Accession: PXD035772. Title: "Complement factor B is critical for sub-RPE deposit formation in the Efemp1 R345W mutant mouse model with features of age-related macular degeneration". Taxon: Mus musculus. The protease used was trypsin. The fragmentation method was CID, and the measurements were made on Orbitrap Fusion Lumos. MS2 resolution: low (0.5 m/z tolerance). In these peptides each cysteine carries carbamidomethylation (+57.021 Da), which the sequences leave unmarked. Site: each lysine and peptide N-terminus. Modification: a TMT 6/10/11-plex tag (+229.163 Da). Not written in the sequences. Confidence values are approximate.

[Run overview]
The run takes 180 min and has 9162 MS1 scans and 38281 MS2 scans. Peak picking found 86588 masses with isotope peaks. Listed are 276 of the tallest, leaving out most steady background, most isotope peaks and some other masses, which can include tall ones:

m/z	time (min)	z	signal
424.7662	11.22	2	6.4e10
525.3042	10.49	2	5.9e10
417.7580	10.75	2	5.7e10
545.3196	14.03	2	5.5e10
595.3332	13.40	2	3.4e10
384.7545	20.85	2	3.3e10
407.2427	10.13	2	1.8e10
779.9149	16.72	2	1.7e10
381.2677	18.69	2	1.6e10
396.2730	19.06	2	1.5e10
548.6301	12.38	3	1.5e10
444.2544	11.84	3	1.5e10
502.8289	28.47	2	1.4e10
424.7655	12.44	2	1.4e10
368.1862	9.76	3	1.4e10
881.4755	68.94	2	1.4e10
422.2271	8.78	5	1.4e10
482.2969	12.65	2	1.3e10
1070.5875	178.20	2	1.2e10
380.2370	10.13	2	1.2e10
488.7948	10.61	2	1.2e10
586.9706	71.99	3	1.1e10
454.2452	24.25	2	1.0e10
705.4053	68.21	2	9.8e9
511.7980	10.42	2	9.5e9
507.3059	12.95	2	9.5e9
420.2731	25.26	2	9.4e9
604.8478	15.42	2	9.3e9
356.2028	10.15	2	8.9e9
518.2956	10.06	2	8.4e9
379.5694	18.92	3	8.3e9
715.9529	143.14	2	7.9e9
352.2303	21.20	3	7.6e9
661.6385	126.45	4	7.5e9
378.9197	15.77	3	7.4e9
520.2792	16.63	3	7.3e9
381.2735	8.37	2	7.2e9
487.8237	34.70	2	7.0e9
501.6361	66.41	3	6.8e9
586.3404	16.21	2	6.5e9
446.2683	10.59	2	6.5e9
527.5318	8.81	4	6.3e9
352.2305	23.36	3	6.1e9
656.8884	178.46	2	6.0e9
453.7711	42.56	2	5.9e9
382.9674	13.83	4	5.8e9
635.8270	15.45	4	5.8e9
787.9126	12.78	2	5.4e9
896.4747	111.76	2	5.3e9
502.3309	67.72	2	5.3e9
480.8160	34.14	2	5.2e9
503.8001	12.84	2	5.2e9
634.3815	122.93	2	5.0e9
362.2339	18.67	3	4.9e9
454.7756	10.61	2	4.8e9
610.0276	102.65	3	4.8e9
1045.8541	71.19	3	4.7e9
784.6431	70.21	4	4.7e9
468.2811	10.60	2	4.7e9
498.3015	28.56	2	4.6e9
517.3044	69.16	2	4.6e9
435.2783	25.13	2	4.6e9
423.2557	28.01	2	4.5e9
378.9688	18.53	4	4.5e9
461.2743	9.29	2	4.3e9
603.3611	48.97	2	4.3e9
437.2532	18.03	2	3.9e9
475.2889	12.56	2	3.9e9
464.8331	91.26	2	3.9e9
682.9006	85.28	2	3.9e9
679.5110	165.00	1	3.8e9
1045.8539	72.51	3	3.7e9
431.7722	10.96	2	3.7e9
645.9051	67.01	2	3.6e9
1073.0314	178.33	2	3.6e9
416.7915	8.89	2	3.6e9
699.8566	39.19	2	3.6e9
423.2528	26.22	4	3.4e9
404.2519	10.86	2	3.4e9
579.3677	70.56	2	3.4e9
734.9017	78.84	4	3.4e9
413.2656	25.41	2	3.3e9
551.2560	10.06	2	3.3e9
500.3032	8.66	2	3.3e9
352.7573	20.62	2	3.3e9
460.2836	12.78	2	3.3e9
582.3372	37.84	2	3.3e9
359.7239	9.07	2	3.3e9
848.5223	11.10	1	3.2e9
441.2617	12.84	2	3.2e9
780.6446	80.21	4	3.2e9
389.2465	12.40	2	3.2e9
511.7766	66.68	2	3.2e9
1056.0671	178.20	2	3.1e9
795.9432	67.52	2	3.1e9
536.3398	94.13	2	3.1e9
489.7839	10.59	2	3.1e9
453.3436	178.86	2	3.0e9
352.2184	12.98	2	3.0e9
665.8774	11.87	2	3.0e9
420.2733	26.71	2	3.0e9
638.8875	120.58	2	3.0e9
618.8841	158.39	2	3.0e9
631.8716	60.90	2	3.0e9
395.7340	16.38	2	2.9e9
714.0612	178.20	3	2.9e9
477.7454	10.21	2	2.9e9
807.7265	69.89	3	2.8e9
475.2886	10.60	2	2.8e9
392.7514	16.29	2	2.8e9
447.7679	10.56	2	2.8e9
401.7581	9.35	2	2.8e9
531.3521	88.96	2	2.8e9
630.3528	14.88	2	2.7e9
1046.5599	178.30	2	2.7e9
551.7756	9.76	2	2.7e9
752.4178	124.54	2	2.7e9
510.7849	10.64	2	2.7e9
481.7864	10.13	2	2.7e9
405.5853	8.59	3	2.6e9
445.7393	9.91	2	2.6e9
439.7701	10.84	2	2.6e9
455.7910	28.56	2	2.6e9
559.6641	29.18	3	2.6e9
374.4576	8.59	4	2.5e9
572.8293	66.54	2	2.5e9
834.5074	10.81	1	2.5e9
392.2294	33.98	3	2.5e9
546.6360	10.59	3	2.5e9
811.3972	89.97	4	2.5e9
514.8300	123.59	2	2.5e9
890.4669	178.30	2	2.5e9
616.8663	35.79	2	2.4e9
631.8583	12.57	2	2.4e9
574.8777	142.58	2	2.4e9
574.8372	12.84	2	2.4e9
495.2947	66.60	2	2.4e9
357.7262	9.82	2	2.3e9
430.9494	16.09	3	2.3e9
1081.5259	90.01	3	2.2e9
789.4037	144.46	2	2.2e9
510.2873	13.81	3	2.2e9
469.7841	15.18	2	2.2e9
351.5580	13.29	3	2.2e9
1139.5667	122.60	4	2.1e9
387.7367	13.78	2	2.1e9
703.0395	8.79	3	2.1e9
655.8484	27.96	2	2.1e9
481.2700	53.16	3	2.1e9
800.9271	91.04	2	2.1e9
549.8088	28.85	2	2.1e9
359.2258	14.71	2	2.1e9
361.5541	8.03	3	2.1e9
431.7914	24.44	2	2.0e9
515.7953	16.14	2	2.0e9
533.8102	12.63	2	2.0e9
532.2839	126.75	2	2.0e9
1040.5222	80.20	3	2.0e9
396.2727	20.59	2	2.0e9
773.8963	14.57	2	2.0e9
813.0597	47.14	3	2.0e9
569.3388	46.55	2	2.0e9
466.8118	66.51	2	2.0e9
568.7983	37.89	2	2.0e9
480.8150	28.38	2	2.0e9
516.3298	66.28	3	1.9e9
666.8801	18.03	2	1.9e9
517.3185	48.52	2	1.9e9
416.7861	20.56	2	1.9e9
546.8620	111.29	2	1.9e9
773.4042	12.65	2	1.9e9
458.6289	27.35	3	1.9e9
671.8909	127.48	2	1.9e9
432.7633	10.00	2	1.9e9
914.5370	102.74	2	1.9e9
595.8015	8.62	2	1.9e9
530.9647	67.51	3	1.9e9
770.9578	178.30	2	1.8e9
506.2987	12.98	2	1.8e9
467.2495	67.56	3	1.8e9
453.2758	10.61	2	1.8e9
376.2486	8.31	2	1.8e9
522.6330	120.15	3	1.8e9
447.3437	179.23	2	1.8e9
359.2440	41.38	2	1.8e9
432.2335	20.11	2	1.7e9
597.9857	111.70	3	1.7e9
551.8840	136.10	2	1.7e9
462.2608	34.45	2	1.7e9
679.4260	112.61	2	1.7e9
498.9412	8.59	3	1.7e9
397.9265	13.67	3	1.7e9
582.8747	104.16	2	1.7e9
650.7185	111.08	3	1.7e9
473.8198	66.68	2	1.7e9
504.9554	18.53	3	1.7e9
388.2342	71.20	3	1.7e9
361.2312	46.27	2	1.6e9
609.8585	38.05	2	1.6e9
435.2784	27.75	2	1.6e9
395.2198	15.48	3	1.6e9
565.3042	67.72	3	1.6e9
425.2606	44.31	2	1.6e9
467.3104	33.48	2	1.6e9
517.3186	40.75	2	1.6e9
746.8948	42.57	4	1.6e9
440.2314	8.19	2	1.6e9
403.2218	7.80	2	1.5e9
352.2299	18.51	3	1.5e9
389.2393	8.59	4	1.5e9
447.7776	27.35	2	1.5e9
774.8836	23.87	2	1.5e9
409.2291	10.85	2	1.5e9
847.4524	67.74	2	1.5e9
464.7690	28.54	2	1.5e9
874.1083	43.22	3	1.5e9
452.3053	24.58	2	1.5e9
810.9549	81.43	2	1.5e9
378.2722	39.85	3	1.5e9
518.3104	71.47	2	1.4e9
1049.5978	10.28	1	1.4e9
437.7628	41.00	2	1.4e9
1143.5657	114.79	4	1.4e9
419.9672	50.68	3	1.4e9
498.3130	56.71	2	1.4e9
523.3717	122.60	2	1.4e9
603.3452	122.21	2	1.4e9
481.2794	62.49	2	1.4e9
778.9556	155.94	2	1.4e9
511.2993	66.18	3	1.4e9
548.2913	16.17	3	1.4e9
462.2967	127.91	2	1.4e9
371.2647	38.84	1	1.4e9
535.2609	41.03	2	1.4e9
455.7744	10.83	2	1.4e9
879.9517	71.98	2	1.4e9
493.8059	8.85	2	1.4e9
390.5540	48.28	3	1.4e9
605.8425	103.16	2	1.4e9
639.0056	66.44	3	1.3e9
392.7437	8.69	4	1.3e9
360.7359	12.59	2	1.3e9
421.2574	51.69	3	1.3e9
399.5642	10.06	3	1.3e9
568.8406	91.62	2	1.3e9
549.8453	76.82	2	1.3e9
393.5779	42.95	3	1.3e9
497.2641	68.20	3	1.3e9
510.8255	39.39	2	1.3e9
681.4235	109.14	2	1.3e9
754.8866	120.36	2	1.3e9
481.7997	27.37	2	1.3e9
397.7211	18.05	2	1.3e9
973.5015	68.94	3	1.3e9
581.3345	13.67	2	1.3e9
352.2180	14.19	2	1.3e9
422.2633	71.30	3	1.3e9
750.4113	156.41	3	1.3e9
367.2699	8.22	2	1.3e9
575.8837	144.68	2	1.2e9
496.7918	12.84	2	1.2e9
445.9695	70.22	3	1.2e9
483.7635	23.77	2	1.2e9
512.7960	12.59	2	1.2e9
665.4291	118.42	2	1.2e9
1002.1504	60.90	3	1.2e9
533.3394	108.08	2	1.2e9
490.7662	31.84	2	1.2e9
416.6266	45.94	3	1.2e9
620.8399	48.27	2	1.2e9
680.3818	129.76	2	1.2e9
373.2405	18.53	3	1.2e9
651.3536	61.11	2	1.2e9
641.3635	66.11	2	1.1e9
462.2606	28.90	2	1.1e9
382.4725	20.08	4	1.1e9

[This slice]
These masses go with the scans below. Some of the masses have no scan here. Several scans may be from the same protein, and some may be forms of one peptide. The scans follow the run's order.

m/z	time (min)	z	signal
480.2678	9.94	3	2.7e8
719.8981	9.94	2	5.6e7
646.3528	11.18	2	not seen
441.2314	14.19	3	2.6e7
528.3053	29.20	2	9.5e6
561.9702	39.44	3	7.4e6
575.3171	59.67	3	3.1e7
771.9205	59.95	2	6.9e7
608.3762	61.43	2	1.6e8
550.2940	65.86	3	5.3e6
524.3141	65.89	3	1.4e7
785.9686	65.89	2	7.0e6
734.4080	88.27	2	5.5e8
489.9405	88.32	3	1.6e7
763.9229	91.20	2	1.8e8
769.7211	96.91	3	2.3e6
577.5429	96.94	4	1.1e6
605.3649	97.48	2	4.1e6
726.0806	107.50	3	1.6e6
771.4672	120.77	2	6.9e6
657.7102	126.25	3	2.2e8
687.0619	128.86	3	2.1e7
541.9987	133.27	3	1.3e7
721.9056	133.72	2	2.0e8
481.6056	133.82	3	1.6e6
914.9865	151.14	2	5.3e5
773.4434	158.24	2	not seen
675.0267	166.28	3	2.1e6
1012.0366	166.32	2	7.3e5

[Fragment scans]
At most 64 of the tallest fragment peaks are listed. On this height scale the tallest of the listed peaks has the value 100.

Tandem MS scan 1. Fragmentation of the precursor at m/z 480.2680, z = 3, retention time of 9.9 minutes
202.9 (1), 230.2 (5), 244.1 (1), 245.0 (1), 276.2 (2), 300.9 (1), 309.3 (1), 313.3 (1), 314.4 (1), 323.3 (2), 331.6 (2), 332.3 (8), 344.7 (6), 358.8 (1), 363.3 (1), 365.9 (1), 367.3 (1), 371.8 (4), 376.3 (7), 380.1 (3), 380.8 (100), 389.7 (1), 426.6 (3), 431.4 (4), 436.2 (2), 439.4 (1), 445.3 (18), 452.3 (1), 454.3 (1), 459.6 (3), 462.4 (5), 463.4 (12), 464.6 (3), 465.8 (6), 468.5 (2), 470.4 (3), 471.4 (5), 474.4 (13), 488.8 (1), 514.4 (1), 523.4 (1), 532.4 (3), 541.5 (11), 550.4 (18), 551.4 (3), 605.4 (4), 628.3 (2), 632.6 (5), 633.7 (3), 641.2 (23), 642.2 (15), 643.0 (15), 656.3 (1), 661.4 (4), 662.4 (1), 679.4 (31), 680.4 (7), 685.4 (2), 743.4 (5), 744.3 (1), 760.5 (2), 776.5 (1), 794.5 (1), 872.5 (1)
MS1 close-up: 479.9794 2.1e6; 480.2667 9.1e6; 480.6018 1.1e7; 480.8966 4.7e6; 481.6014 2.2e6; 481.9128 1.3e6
Hits:
1) RTASDESSK, probability 0.99
Source protein: Desmoplakin (Dsp, E9Q557)
Matched peaks:
* 323.3 = b4²⁺
* 376.3 = y1
* 380.8 = b5²⁺
* 445.3 = b6²⁺ or y2-H2O
* 463.4 = y2
* 470.4 = b2-NH3
* 474.4 = prec-H2O³⁺
* 541.5 = b3-NH3
* 550.4 = y3
* 551.4 = y3 13C
* 661.4 = y4-H2O
* 662.4 = y4-H2O 13C
* 679.4 = y4
* 680.4 = y4 13C
* 743.4 = b5-NH3
* 744.3 = b5-NH3 13C

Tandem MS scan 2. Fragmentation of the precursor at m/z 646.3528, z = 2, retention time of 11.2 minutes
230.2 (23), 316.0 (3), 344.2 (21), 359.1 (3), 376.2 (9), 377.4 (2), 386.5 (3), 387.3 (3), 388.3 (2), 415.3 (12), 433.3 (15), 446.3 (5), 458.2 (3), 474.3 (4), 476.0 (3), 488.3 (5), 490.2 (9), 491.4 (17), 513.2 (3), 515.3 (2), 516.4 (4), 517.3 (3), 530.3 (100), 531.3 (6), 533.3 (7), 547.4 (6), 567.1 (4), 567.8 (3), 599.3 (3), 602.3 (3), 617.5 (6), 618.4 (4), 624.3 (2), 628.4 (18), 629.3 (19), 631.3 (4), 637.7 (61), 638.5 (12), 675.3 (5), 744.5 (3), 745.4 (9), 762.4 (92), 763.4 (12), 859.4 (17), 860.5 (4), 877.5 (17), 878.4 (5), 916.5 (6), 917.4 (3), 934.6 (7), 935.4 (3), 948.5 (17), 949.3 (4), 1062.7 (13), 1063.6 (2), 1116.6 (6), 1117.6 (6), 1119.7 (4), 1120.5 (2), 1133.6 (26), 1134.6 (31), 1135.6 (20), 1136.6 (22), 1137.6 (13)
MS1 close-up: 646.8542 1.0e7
Hits:
1) NADSQNGK, probability 0.99
Source protein: UDP-N-acetylhexosamine pyrophosphorylase (Uap1, Q91YN5)
Matched peaks:
* 344.2 = b1
* 376.2 = y1
* 387.3 = a2
* 415.3 = b2
* 433.3 = y2
* 513.2 = b3-NH3
* 530.3 = b3
* 531.3 = b3 13C
* 547.4 = y3
* 599.3 = b4-H2O
* 637.7 = prec-H2O²⁺
* 675.3 = y4
* 744.5 = y5-H2O
* 745.4 = b5
* 762.4 = y5
* 763.4 = y5 13C
* 859.4 = b6
* 877.5 = y6
* 878.4 = y6 13C
* 916.5 = b7
* 917.4 = b7 13C
* 948.5 = y7
* 949.3 = y7 13C

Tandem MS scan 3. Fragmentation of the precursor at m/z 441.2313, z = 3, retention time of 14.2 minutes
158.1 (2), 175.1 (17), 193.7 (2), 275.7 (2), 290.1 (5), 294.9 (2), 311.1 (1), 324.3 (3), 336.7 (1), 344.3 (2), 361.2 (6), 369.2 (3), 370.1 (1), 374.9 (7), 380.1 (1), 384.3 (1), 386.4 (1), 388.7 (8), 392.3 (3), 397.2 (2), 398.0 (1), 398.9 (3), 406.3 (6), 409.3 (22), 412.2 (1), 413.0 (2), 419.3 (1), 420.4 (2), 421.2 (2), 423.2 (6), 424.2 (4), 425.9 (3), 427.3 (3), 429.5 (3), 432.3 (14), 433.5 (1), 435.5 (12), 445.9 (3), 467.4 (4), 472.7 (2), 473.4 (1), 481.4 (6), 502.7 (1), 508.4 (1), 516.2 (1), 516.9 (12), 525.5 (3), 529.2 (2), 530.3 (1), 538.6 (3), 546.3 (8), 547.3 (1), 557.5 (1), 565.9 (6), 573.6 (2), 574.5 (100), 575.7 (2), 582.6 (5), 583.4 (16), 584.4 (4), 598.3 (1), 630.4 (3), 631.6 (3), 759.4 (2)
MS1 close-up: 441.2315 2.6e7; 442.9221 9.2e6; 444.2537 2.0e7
Hits:
1) RFNENAADR, probability 0.99
Source protein: Zinc finger C2HC domain-containing protein 1A (Zc2hc1a, Q8BJH1)
Matched peaks:
* 175.1 = y1
* 290.1 = y2
* 324.3 = b3²⁺
* 361.2 = y3
* 388.7 = b4²⁺
* 432.3 = y4
* 433.5 = y4 13C
* 435.5 = prec-H2O³⁺
* 445.9 = b5²⁺
* 481.4 = b6²⁺
* 516.9 = b7²⁺
* 529.2 = y5-NH3
* 546.3 = y5
* 547.3 = y5 13C
* 574.5 = b8²⁺
* 630.4 = b3-NH3

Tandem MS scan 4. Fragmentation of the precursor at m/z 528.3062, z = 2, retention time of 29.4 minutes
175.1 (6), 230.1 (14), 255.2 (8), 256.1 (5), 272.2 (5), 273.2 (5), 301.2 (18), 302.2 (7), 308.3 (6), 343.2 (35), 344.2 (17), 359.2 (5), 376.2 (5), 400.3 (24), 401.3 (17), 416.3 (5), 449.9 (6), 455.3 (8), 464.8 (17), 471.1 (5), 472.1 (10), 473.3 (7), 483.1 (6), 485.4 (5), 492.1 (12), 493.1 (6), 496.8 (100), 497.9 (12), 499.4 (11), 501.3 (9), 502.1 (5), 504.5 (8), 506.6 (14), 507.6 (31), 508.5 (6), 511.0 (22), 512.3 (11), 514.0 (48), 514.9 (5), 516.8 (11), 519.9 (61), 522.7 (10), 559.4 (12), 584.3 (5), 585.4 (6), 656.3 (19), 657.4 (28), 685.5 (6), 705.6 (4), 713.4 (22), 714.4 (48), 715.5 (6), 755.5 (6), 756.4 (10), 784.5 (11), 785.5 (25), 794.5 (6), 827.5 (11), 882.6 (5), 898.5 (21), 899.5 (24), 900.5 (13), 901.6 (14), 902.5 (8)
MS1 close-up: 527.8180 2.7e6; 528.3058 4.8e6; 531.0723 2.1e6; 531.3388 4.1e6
Hits:
1) AVPSEAPR, probability 0.99
Source protein: Leucine zipper protein 1 (Luzp1, Q8R4U7)
Matched peaks:
* 175.1 = y1
* 255.2 = y2-NH3
* 272.2 = y2
* 273.2 = a1
* 301.2 = b1
* 343.2 = y3
* 400.3 = b2
* 559.4 = y5
* 584.3 = b4
* 656.3 = y6
* 685.5 = a5
* 713.4 = b5
* 755.5 = y7
* 756.4 = a6
* 784.5 = b6

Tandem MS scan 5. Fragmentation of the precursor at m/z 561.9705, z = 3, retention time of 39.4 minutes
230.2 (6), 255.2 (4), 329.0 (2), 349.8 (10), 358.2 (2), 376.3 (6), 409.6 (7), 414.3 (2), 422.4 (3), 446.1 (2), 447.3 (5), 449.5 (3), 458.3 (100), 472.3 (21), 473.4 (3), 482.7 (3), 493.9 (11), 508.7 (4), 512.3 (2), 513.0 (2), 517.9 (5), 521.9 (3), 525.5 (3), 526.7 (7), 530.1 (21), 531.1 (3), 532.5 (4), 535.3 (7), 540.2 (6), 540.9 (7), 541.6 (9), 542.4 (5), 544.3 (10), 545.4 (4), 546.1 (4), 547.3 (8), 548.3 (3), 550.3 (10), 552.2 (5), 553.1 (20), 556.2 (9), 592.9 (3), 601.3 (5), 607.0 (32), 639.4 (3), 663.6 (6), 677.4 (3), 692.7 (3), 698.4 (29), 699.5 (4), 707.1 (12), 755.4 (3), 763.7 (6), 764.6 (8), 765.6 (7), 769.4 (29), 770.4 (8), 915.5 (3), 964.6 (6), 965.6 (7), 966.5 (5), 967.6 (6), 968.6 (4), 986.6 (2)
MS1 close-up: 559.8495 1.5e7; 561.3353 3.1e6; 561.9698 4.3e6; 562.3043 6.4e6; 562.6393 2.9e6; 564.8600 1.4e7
Hits:
1) RVGNSGDAPELSPR, probability 0.99
Source protein: Leucine zipper protein 1 (Luzp1, Q8R4U7)
Matched peaks:
* 349.8 = y6²⁺
* 358.2 = a1
* 458.3 = b7²⁺
* 472.3 = y4
* 473.4 = y4 13C
* 493.9 = b8²⁺
* 556.2 = prec-H2O³⁺
* 601.3 = y5
* 607.0 = b10²⁺
* 698.4 = y6
* 699.5 = y6 13C
* 707.1 = b12²⁺
* 755.4 = b13²⁺
* 769.4 = y7
* 770.4 = y7 13C
* 915.5 = b7
* 986.6 = b8

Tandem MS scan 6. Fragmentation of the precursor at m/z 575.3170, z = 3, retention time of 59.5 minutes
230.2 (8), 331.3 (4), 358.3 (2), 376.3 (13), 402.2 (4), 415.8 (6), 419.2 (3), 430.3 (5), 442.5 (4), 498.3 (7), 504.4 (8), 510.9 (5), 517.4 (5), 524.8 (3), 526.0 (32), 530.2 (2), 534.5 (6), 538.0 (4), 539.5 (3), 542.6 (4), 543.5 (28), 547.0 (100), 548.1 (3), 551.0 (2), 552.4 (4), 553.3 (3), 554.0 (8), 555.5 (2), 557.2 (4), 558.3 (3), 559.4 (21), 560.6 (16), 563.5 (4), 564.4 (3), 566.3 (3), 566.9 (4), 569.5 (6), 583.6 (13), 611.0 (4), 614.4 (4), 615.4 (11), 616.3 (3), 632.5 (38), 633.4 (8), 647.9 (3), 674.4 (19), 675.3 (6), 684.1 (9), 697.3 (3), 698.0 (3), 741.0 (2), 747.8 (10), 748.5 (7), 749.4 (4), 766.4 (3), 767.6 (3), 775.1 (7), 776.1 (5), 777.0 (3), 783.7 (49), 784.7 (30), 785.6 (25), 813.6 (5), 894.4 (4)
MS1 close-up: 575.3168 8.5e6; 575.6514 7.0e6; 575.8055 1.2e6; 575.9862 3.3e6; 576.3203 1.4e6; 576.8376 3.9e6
Hits:
1) TVEDRFDQQK, probability 0.99
Source protein: Desmoplakin (Dsp, E9Q557)
Matched peaks:
* 331.3 = b1
* 358.3 = y1-H2O
* 376.3 = y1
* 415.8 = b5²⁺
* 430.3 = b2
* 504.4 = y2
* 526.0 = y6²⁺
* 547.0 = b7²⁺
* 559.4 = b3
* 583.6 = y7²⁺
* 614.4 = y3-H2O
* 615.4 = y3-NH3
* 616.3 = y3-NH3 13C
* 632.5 = y3
* 633.4 = y3 13C
* 647.9 = y8²⁺
* 674.4 = b4
* 675.3 = b4 13C

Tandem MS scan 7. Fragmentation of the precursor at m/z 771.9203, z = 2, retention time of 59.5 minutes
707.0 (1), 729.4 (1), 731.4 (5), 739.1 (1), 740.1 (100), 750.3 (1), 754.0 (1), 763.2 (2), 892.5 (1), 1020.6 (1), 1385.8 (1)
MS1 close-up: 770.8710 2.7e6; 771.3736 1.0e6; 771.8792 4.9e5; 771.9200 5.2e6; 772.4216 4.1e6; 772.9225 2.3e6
Hits:
1) GTNNLYQM(ox)K, probability 0.90
Source protein: Rod cGMP-specific 3',5'-cyclic phosphodiesterase subunit beta (Pde6b, P23440) (or a close relative)
Matched peaks:
* 729.4 = b5
* 892.5 = b6
* 1020.6 = b7

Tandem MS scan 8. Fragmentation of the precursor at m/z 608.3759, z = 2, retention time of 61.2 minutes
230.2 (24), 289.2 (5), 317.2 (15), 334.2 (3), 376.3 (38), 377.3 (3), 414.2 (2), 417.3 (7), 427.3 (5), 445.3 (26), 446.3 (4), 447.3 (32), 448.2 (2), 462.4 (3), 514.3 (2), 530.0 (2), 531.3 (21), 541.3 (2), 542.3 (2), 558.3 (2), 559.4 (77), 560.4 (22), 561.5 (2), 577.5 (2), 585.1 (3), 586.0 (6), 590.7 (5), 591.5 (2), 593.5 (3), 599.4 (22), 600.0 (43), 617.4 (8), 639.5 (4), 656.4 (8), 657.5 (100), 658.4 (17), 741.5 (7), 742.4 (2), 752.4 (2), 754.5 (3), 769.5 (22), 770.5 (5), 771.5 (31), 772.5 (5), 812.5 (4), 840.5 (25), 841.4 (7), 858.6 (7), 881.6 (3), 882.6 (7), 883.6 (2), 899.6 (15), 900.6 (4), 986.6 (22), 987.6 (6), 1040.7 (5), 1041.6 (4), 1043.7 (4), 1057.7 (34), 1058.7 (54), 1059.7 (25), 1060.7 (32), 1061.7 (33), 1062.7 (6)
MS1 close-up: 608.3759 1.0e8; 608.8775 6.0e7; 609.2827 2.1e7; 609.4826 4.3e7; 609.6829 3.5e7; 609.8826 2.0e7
Hits:
1) SQNPLAK, probability 0.99
Source protein: Rod cGMP-specific 3',5'-cyclic phosphodiesterase subunit beta (Pde6b, P23440) (or a close relative)
Matched peaks:
* 289.2 = a1
* 317.2 = b1
* 376.3 = y1
* 377.3 = y1 13C
* 417.3 = a2
* 427.3 = b2-H2O
* 445.3 = b2
* 446.3 = b2 13C
* 447.3 = y2
* 448.2 = y2 13C
* 531.3 = a3
* 541.3 = b3-H2O
* 559.4 = b3
* 599.4 = prec-H2O²⁺
* 656.4 = b4
* 657.5 = y4
* 658.4 = y4 13C
* 741.5 = a5
* 752.4 = b5-NH3
* 754.5 = y5-NH3
* 769.5 = b5
* 770.5 = b5 13C
* 771.5 = y5
* 772.5 = y5 13C
* 812.5 = a6
* 840.5 = b6
* 841.4 = b6 13C
* 881.6 = y6-H2O
* 882.6 = y6-NH3
* 883.6 = y6-NH3 13C
* 899.6 = y6
* 900.6 = y6 13C

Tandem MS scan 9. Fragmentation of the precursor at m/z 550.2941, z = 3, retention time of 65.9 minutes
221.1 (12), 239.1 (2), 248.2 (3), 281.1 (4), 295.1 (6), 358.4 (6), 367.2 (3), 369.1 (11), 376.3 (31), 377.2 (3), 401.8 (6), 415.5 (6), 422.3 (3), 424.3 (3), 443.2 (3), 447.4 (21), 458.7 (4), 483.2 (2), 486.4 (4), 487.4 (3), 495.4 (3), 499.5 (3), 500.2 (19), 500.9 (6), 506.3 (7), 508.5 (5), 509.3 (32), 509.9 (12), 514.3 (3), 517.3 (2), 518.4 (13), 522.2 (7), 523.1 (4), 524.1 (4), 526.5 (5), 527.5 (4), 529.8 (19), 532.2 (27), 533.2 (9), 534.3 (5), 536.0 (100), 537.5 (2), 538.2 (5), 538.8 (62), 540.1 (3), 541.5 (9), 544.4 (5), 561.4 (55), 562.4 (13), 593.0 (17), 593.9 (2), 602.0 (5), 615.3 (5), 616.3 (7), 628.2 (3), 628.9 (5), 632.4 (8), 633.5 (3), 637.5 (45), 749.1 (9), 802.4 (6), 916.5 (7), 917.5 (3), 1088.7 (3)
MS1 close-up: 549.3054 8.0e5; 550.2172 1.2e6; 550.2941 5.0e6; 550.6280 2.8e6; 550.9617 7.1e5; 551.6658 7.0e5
Hits:
1) EQEWNTANAK, probability 0.99
Source protein: RAB7A-interacting MON1-CCZ1 complex subunit 1 (Rimoc1, Q8BR90)
Matched peaks:
* 367.2 = y5²⁺
* 376.3 = y1
* 377.2 = y1 13C
* 424.3 = y6²⁺
* 447.4 = y2
* 500.2 = b6-H2O²⁺
* 509.3 = b6²⁺
* 517.3 = y7²⁺
* 536.0 = b7-H2O²⁺
* 561.4 = y3
* 562.4 = y3 13C
* 593.0 = b8-H2O²⁺
* 616.3 = b3
* 632.4 = y4
* 633.5 = y4 13C
* 637.5 = b9²⁺
* 802.4 = b4
* 916.5 = b5
* 917.5 = b5 13C
* 1088.7 = b7

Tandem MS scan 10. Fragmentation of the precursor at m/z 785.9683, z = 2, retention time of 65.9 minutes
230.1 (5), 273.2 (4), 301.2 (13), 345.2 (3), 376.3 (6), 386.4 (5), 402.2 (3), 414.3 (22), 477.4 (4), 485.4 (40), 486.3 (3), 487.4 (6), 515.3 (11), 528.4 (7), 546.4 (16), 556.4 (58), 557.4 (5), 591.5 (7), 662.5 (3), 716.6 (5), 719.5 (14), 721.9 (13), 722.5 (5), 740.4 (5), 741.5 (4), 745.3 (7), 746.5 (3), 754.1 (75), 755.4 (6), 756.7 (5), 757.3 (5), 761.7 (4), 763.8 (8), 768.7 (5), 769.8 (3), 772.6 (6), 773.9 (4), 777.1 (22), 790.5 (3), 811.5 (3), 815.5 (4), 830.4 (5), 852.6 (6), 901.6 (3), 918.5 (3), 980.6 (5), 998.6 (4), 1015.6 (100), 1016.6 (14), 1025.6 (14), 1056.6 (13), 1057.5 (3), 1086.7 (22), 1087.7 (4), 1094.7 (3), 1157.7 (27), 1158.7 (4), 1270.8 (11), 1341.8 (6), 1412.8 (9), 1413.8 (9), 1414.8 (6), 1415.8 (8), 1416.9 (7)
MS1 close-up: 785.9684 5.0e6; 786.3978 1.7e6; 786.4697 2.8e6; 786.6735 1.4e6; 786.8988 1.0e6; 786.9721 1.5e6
Hits:
1) AIAAPQAGANTK, probability 0.99
Source protein: Zinc finger C2HC domain-containing protein 1A (Zc2hc1a, Q8BJH1)
Matched peaks:
* 273.2 = a1
* 301.2 = b1
* 376.3 = y1
* 386.4 = a2
* 414.3 = b2
* 477.4 = y2
* 485.4 = b3
* 486.3 = b3 13C
* 528.4 = a4
* 556.4 = b4
* 557.4 = b4 13C
* 591.5 = y3
* 662.5 = y4
* 719.5 = y5
* 772.6 = y6-H2O
* 777.1 = prec-H2O²⁺
* 790.5 = y6
* 852.6 = b7
* 901.6 = y7-NH3
* 918.5 = y7
* 980.6 = b9
* 998.6 = y8-NH3
* 1015.6 = y8
* 1016.6 = y8 13C
* 1086.7 = y9
* 1087.7 = y9 13C
* 1094.7 = b10
* 1157.7 = y10
* 1158.7 = y10 13C
* 1270.8 = y11

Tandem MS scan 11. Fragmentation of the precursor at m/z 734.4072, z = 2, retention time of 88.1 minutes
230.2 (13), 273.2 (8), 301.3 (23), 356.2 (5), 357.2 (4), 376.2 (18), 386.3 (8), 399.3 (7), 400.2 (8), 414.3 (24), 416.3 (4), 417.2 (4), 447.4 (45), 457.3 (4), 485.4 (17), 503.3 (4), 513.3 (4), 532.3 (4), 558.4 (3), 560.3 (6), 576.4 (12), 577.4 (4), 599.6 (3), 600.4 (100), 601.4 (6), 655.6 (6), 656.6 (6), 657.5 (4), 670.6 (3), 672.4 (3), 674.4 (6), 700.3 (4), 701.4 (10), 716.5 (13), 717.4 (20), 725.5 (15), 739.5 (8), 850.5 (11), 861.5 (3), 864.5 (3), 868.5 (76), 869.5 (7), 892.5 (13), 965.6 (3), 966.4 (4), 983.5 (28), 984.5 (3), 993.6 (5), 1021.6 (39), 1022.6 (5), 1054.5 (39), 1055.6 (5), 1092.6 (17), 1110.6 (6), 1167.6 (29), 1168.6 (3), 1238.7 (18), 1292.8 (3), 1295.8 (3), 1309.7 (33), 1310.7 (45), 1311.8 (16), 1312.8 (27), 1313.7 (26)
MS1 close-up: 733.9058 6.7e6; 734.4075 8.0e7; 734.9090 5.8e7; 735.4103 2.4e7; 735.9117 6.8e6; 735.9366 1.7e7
Hits:
1) ALADEYEAK, probability 0.99
Source protein: Rod cGMP-specific 3',5'-cyclic phosphodiesterase subunit beta (Pde6b, P23440) (or a close relative)
Matched peaks:
* 273.2 = a1
* 301.3 = b1
* 376.2 = y1
* 386.3 = a2
* 414.3 = b2
* 447.4 = y2
* 457.3 = a3
* 485.4 = b3
* 558.4 = y3-H2O
* 576.4 = y3
* 577.4 = y3 13C
* 600.4 = b4
* 601.4 = b4 13C
* 701.4 = a5
* 725.5 = prec-H2O²⁺
* 739.5 = y4
* 850.5 = y5-H2O
* 864.5 = a6
* 868.5 = y5
* 869.5 = y5 13C
* 892.5 = b6
* 965.6 = y6-H2O
* 966.4 = y6-NH3
* 983.5 = y6
* 984.5 = y6 13C
* 993.6 = a7
* 1021.6 = b7
* 1022.6 = b7 13C
* 1054.5 = y7
* 1055.6 = y7 13C
* 1092.6 = b8
* 1167.6 = y8
* 1168.6 = y8 13C

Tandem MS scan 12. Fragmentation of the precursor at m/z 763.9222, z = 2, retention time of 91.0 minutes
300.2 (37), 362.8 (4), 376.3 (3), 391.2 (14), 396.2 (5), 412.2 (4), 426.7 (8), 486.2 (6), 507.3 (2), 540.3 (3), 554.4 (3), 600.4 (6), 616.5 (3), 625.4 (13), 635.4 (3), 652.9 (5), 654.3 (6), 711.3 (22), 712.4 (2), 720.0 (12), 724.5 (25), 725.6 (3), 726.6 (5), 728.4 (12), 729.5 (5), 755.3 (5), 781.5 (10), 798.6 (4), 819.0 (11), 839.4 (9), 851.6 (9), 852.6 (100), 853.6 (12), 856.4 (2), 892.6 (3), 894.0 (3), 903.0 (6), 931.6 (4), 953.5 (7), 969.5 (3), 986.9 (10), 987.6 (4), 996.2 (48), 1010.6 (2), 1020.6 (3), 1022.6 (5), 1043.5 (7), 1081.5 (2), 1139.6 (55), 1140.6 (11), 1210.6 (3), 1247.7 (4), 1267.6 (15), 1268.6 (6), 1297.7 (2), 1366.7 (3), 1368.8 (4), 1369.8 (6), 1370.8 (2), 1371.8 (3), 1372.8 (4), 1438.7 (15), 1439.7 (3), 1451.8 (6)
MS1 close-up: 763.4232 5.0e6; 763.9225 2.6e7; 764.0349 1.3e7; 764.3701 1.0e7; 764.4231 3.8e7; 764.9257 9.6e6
Hits:
1) GTNNLYQMK, probability 0.98
Source protein: Rod cGMP-specific 3',5'-cyclic phosphodiesterase subunit beta (Pde6b, P23440) (or a close relative)
Matched peaks:
* 376.3 = y1
* 507.3 = y2
* 616.5 = b4
* 635.4 = y3
* 711.3 = b5-H2O
* 781.5 = y4-NH3
* 798.6 = y4
* 892.6 = b6
* 1020.6 = b7
* 1139.6 = y7
* 1140.6 = y7 13C

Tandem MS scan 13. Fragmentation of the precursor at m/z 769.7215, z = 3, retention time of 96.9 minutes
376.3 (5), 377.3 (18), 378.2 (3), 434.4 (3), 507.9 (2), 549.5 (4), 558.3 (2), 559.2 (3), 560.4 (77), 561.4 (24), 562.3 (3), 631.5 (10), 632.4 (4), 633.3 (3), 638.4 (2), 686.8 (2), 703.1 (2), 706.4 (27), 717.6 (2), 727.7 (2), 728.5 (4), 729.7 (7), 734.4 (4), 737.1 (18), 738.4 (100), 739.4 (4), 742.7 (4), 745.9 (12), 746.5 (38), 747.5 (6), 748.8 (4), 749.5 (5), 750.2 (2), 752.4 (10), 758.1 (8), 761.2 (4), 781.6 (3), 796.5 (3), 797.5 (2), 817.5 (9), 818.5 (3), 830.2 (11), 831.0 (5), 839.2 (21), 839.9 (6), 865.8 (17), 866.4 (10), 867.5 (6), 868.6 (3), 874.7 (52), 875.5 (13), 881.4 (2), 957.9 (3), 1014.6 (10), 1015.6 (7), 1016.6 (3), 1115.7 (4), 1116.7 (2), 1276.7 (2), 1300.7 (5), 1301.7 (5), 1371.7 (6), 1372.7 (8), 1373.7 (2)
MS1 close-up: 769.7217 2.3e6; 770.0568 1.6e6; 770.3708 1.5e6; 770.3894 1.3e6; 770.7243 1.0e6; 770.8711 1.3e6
Hits:
1) M(ox)PPPQAFTCNTADAPSK, probability 0.99
Source protein: Mitochondrial Rho GTPase 1 (Rhot1, Q8BG51)
Matched peaks:
* 376.3 = y1
* 377.3 = b1
* 378.2 = b1 13C
* 558.3 = b8²⁺
* 560.4 = y3
* 561.4 = y3 13C
* 631.5 = y4
* 632.4 = y4 13C
* 728.5 = y5-H2O
* 737.1 = b11-H2O²⁺
* 745.9 = b11²⁺
* 746.5 = y5
* 747.5 = y5 13C
* 781.6 = b12²⁺
* 796.5 = b5
* 817.5 = y6
* 818.5 = y6 13C
* 830.2 = b13-H2O²⁺
* 839.2 = b13²⁺
* 865.8 = b14-H2O²⁺
* 874.7 = b14²⁺
* 1014.6 = b7
* 1115.7 = b8
* 1116.7 = b8 13C
* 1371.7 = b10-H2O
* 1372.7 = b10-NH3
* 1373.7 = b10-NH3 13C

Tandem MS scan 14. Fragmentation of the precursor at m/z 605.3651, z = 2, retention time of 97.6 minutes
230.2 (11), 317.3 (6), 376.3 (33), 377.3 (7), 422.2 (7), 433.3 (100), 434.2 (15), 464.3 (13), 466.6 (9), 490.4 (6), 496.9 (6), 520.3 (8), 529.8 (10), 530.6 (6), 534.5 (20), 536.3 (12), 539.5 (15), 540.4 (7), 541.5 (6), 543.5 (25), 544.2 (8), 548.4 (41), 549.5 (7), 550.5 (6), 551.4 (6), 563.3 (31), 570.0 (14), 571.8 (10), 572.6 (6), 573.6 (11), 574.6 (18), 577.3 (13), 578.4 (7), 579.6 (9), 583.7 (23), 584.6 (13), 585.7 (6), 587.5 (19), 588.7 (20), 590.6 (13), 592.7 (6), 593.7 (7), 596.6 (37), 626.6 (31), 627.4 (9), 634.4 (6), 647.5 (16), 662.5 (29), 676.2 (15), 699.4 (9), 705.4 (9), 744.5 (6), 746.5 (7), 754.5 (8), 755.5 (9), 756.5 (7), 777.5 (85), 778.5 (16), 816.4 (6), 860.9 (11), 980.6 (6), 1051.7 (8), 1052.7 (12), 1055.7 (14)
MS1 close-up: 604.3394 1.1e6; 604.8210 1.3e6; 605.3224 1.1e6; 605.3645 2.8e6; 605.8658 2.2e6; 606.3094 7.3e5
Hits:
1) YAVVDGK, probability 0.95
Source protein: Gcnt1 protein (Gcnt1, Q5D0D8)
Matched peaks:
* 376.3 = y1
* 377.3 = y1 13C
* 433.3 = y2
* 434.2 = y2 13C
* 464.3 = b2
* 548.4 = y3
* 549.5 = y3 13C
* 563.3 = b3
* 596.6 = prec-H2O²⁺
* 634.4 = a4
* 647.5 = y4
* 662.5 = b4
* 746.5 = y5
* 777.5 = b5
* 778.5 = b5 13C
* 816.4 = b6-H2O

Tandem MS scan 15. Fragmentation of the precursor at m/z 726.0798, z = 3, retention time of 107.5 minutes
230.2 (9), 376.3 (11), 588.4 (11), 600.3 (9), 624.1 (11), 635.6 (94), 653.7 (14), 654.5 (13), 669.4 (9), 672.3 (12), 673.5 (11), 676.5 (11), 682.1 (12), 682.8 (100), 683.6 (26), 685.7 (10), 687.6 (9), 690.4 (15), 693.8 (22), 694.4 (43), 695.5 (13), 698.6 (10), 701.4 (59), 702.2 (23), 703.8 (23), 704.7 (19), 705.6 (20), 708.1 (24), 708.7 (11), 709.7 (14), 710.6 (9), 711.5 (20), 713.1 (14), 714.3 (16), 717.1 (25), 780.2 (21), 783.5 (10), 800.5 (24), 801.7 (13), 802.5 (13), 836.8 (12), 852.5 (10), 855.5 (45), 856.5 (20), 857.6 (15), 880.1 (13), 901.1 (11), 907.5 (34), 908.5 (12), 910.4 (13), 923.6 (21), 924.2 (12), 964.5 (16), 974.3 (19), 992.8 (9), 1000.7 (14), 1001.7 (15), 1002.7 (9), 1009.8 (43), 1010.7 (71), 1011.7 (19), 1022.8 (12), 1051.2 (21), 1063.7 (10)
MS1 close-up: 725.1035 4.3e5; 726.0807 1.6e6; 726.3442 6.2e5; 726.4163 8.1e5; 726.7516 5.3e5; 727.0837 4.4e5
Hits:
1) TSSLSSDGVLTVNGPRK, probability 0.99
Source protein: Alpha-crystallin B chain (Cryab, P23927)
Matched peaks:
* 376.3 = y1
* 600.3 = b4-H2O
* 635.6 = y10²⁺
* 705.6 = b5
* 780.2 = y13²⁺
* 783.5 = y5-NH3
* 800.5 = y5
* 801.7 = y5 13C
* 836.8 = y14²⁺
* 880.1 = y15²⁺
* 901.1 = b16²⁺
* 907.5 = b7
* 908.5 = b7 13C
* 923.6 = y16²⁺
* 964.5 = b8
* 1000.7 = y7
* 1063.7 = b9

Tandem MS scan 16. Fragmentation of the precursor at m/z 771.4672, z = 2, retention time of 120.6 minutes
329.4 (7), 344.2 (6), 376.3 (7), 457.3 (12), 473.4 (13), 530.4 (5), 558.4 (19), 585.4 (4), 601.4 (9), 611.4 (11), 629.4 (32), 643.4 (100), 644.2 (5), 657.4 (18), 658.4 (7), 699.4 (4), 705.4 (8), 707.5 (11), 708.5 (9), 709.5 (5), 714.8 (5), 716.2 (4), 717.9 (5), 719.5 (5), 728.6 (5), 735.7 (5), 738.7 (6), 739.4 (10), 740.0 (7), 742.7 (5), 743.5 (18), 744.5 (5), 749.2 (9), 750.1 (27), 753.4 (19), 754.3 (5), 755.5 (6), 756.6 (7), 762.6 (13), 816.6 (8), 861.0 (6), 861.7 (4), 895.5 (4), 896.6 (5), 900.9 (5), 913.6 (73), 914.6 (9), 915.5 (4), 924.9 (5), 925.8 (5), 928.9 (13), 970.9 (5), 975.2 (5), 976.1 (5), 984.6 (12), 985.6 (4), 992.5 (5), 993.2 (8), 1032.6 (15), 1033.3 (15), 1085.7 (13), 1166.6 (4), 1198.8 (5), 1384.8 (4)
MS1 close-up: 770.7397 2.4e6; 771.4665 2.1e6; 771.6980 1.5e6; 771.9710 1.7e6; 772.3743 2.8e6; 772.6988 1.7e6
Hits:
1) NLTAPPTLEK, probability 0.99
Source protein: Pleckstrin homology domain-containing family A member 2 (Plekha2, Q9ERS5)
Matched peaks:
* 344.2 = b1
* 376.3 = y1
* 457.3 = b2
* 530.4 = a3
* 558.4 = b3
* 601.4 = a4 or y3-NH3
* 611.4 = b4-H2O
* 629.4 = b4
* 719.5 = y4
* 762.6 = prec-H2O²⁺
* 816.6 = y5
* 895.5 = y6-H2O
* 913.6 = y6
* 914.6 = y6 13C
* 984.6 = y7
* 985.6 = y7 13C
* 1085.7 = y8
* 1166.6 = b9
* 1198.8 = y9

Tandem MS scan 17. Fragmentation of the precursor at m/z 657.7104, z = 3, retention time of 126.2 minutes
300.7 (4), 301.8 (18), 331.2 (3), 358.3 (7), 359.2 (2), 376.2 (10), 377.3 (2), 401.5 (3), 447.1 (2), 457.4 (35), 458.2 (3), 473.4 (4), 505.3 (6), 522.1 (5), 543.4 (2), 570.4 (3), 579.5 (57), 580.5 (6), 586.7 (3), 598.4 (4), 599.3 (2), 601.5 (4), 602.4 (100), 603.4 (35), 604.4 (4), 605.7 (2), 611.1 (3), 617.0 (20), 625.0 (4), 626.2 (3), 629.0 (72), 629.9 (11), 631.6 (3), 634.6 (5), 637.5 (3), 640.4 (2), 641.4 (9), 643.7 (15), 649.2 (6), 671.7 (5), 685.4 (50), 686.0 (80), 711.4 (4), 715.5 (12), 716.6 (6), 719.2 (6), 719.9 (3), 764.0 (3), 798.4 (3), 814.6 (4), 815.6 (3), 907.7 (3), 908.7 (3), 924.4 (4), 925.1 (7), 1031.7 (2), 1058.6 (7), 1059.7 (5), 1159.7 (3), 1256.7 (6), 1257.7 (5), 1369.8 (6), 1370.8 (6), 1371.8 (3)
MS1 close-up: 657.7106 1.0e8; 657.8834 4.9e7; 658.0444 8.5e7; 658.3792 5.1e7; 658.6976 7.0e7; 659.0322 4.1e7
Hits:
1) RVDVVDEDVLPEK, probability 0.99
Source protein: Zinc finger protein 185 (Znf185, Q62394)
Matched peaks:
* 301.8 = y3²⁺
* 376.2 = y1
* 377.3 = y1 13C
* 457.4 = b6²⁺ or a2
* 505.3 = y2
* 579.5 = b8²⁺
* 602.4 = y3
* 603.4 = y3 13C
* 629.0 = b9²⁺
* 685.4 = b10²⁺
* 715.5 = y4
* 716.6 = y4 13C
* 814.6 = y5
* 1058.6 = y7
* 1059.7 = y7 13C
* 1256.7 = b9
* 1257.7 = b9 13C
* 1369.8 = b10

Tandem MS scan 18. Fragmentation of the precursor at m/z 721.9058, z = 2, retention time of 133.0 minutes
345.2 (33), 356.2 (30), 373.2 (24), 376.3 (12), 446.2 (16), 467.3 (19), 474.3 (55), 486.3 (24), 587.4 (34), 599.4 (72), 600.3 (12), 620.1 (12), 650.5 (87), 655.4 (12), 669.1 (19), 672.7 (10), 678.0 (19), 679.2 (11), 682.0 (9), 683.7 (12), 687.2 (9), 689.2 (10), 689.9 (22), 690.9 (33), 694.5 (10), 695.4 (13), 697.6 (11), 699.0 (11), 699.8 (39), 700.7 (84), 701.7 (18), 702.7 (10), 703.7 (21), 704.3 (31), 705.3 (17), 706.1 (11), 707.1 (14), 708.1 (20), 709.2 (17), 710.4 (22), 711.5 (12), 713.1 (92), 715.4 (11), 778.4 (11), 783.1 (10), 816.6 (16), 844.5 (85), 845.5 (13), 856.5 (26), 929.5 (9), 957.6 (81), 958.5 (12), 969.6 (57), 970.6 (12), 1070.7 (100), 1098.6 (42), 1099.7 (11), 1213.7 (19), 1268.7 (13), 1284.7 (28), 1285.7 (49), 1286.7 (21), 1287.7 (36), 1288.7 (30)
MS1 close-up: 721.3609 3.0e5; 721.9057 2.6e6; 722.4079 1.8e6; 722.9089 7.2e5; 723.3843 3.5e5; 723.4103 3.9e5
Hits:
1) DEIQEILPTR, probability 0.99
Source protein: Rod cGMP-specific 3',5'-cyclic phosphodiesterase subunit beta (Pde6b, P23440)
Matched peaks:
* 345.2 = b1
* 356.2 = y3-NH3
* 373.2 = y3
* 446.2 = a2
* 474.3 = b2
* 486.3 = y4
* 587.4 = b3
* 599.4 = y5
* 600.3 = y5 13C
* 713.1 = prec-H2O²⁺
* 715.4 = b4
* 844.5 = b5
* 845.5 = b5 13C
* 856.5 = y7
* 957.6 = b6
* 958.5 = b6 13C
* 969.6 = y8
* 970.6 = y8 13C
* 1070.7 = b7
* 1098.6 = y9
* 1099.7 = y9 13C
* 1268.7 = b9

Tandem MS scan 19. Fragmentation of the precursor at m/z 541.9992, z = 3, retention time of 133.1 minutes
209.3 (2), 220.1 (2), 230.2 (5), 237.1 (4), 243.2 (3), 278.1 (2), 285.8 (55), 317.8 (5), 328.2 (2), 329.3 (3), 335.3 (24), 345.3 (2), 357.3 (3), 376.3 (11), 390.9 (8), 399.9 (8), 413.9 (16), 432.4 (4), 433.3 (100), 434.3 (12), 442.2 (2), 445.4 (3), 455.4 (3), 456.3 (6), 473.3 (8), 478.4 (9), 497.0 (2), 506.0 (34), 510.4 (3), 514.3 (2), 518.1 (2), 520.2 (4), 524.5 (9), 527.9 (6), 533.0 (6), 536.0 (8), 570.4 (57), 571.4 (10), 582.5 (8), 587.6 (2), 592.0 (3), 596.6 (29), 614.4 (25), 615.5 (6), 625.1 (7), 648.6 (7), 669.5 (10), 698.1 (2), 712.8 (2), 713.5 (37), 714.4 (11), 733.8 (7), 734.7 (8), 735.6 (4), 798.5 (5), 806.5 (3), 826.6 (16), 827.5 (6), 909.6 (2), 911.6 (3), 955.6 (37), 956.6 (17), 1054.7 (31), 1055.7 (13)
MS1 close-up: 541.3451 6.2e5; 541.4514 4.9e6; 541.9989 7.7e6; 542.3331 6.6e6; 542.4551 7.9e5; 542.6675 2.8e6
Hits:
1) VLGDVIEVHGK, probability 0.99
Source protein: Alpha-crystallin B chain (Cryab, P23927)
Matched peaks:
* 285.8 = y3²⁺
* 329.3 = b1
* 335.3 = y4²⁺
* 357.3 = b5²⁺
* 376.3 = y1
* 399.9 = y5²⁺
* 413.9 = b6²⁺
* 433.3 = y2
* 434.3 = y2 13C
* 456.3 = y6²⁺
* 478.4 = b7²⁺
* 506.0 = y7²⁺
* 527.9 = b8²⁺
* 570.4 = y3
* 571.4 = y3 13C
* 592.0 = y9²⁺
* 596.6 = b9²⁺
* 614.4 = b4
* 615.5 = b4 13C
* 625.1 = b10²⁺
* 648.6 = y10²⁺
* 669.5 = y4
* 713.5 = b5
* 714.4 = b5 13C
* 798.5 = y5
* 826.6 = b6
* 827.5 = b6 13C
* 911.6 = y6
* 955.6 = b7
* 956.6 = b7 13C
* 1054.7 = b8
* 1055.7 = b8 13C

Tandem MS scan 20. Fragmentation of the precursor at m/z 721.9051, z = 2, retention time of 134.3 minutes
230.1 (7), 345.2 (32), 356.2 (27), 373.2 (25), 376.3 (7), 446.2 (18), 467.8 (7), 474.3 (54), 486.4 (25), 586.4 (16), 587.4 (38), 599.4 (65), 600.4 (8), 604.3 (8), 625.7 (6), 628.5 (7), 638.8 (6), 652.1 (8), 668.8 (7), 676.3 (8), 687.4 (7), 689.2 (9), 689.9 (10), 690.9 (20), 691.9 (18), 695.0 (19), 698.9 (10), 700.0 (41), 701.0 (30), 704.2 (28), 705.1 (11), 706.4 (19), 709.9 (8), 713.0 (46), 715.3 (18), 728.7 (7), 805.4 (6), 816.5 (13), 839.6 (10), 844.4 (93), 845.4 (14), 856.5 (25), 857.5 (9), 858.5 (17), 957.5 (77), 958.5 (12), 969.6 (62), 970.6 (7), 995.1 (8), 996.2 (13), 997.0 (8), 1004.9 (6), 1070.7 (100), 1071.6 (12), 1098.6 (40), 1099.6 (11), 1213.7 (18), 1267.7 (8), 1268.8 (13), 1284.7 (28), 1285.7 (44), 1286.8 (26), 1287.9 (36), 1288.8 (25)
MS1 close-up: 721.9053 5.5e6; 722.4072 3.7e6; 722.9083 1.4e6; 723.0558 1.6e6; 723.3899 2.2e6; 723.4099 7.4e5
Same precursor as scan 18. The peaks in common include that scan's b7, b9, y3, y4, y5, y7, y8 and y9.
Hits:
1) DEIQEILPTR, probability 0.99
Source protein: Rod cGMP-specific 3',5'-cyclic phosphodiesterase subunit beta (Pde6b, P23440)
Matched peaks:
* 345.2 = b1
* 356.2 = y3-NH3
* 373.2 = y3
* 446.2 = a2
* 474.3 = b2
* 486.4 = y4
* 587.4 = b3
* 599.4 = y5
* 600.4 = y5 13C
* 687.4 = a4
* 713.0 = prec-H2O²⁺
* 715.3 = b4
* 816.5 = a5
* 839.6 = y7-NH3
* 844.4 = b5
* 845.4 = b5 13C
* 856.5 = y7
* 857.5 = y7 13C
* 957.5 = b6
* 958.5 = b6 13C
* 969.6 = y8
* 970.6 = y8 13C
* 1070.7 = b7
* 1071.6 = b7 13C
* 1098.6 = y9
* 1099.6 = y9 13C
* 1268.8 = b9

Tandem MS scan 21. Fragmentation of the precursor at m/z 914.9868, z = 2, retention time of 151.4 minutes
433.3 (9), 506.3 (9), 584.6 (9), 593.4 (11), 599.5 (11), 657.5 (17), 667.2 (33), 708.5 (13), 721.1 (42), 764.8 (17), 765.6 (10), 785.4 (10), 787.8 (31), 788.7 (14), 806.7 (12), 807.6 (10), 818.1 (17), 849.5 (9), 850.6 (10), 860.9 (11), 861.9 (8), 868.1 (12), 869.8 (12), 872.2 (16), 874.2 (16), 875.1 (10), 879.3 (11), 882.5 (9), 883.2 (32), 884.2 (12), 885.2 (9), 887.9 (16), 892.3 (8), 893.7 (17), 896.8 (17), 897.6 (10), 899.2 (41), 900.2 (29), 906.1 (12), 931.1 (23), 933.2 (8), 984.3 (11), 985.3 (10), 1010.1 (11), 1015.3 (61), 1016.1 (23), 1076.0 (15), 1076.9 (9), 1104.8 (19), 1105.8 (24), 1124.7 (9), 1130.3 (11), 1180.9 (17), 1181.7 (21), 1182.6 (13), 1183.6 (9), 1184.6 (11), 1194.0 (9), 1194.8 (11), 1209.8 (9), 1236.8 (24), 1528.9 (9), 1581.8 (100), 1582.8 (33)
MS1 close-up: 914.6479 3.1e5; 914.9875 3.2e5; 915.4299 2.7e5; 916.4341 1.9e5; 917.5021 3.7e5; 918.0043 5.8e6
Hits:
1) EFSPGCFQTIGK, probability 0.55
2) other, probability 0.45
Source protein: Toll-like receptor 3 (Tlr3, Q99MB1), if the peptide is right
Matched peaks:
* 433.3 = y2
* 506.3 = b2
* 593.4 = b3
* 906.1 = prec-H2O²⁺
* 1236.8 = y9

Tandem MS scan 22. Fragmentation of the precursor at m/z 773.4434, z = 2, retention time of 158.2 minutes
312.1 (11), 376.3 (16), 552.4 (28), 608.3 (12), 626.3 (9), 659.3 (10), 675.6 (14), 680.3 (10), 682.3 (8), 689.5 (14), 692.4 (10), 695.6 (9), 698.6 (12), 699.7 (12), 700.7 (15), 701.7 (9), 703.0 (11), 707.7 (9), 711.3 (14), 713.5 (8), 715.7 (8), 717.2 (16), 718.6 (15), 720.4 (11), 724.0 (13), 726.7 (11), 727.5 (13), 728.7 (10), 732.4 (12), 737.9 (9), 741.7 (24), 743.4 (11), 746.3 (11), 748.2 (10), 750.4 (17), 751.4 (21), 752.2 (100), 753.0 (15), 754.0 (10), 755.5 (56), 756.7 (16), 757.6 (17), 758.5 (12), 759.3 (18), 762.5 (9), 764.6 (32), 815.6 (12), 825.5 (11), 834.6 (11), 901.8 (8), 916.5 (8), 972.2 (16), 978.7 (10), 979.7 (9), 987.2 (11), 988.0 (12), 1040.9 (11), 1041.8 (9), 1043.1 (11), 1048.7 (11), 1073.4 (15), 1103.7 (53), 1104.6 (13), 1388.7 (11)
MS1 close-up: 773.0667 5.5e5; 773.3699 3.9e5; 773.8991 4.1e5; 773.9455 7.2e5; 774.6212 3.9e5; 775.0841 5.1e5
Hits: no reliable match

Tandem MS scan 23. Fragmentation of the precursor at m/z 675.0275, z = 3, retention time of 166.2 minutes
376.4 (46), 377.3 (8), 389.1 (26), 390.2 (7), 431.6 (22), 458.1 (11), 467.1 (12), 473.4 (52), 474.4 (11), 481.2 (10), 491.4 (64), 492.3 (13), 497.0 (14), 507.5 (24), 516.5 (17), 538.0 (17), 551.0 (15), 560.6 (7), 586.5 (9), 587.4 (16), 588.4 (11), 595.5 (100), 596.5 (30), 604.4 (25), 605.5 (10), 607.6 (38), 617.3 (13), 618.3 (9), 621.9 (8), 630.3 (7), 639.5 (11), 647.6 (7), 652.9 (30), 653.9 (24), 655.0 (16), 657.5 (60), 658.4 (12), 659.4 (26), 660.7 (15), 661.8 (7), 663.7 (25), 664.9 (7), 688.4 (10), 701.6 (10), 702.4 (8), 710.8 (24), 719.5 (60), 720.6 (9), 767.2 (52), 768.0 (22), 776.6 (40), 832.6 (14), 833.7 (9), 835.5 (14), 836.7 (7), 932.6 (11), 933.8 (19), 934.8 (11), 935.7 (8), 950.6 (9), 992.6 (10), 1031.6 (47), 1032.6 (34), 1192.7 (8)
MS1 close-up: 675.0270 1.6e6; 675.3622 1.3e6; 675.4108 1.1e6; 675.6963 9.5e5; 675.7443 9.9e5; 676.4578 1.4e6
Hits:
1) LTEEETVCLDLDK, probability 0.99
Source protein: Desmoplakin (Dsp, E9Q557)
Matched peaks:
* 376.4 = y1
* 377.3 = y1 13C
* 467.1 = b6²⁺
* 473.4 = y2-H2O
* 491.4 = y2
* 492.3 = y2 13C
* 497.0 = y6²⁺
* 507.5 = b7-H2O²⁺
* 516.5 = b7²⁺
* 587.4 = y3-NH3 or b8-H2O²⁺
* 604.4 = y3
* 605.5 = y3 13C
* 652.9 = b9²⁺
* 701.6 = b10-H2O²⁺ or y4-H2O
* 719.5 = y4
* 720.6 = y4 13C
* 767.2 = b11²⁺
* 832.6 = y5
* 833.7 = y5 13C
* 932.6 = b6
* 992.6 = y6
* 1031.6 = b7
* 1032.6 = b7 13C
* 1192.7 = y8

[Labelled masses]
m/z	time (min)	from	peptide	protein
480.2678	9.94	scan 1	RTASDESSK	Dsp
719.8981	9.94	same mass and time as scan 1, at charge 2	RTASDESSK	Dsp
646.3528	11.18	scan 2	NADSQNGK	Uap1
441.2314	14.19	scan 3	RFNENAADR	Zc2hc1a
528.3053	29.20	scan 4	AVPSEAPR	Luzp1
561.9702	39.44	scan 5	RVGNSGDAPELSPR	Luzp1
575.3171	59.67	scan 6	TVEDRFDQQK	Dsp
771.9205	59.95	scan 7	GTNNLYQM(ox)K	Pde6b (or a close relative)
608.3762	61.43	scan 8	SQNPLAK	Pde6b (or a close relative)
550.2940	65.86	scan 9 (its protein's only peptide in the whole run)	EQEWNTANAK	Rimoc1 (rests on one peptide)
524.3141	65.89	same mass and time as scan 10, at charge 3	AIAAPQAGANTK	Zc2hc1a
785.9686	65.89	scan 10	AIAAPQAGANTK	Zc2hc1a
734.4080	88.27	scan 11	ALADEYEAK	Pde6b (or a close relative)
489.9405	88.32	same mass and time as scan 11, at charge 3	ALADEYEAK	Pde6b (or a close relative)
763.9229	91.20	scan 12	GTNNLYQMK	Pde6b (or a close relative)
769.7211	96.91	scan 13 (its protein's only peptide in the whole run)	M(ox)PPPQAFTCNTADAPSK	Rhot1 (rests on one peptide)
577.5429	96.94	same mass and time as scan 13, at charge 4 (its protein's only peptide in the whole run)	M(ox)PPPQAFTCNTADAPSK	Rhot1 (rests on one peptide)
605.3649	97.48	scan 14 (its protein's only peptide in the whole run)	YAVVDGK	Gcnt1 (rests on one peptide)
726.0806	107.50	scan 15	TSSLSSDGVLTVNGPRK	Cryab
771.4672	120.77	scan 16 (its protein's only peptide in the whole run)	NLTAPPTLEK	Plekha2 (rests on one peptide)
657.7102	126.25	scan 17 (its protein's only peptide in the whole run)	RVDVVDEDVLPEK	Znf185 (rests on one peptide)
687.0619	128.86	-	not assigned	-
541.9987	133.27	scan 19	VLGDVIEVHGK	Cryab
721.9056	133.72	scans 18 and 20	DEIQEILPTR	Pde6b
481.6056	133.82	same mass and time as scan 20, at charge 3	DEIQEILPTR	Pde6b
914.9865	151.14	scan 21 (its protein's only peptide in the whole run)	EFSPGCFQTIGK (uncertain)	Tlr3, if the peptide is right (rests on one peptide)
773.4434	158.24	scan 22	not assigned	-
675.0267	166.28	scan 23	LTEEETVCLDLDK	Dsp
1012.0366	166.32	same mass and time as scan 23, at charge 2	LTEEETVCLDLDK	Dsp

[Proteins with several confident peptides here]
- Scans 1, 6 and 23: 3 peptides of Desmoplakin (Dsp, E9Q557). These scans cover residues 803-815, 1139-1148 and 1594-1602 of its 2883 residues.
- Scans 3 and 10: 2 peptides of Zinc finger C2HC domain-containing protein 1A (Zc2hc1a, Q8BJH1). These scans cover residues 128-136 and 227-238 of its 324 residues.
- Scans 4 and 5: 2 peptides of Leucine zipper protein 1 (Luzp1, Q8R4U7). These scans cover residues 809-816 and 971-984 of its 1068 residues.
- Scans 7, 8, 11, 12, 18 and 20: 4 peptides of Rod cGMP-specific 3',5'-cyclic phosphodiesterase subunit beta (Pde6b, P23440). These scans cover residues 461-470, 603-618 and 809-817 of its 856 residues. 3 of the peptides could also come from a close relative.
- Scans 15 and 19: 2 peptides of Alpha-crystallin B chain (Cryab, P23927). These scans cover residues 93-103 and 134-150 of its 175 residues.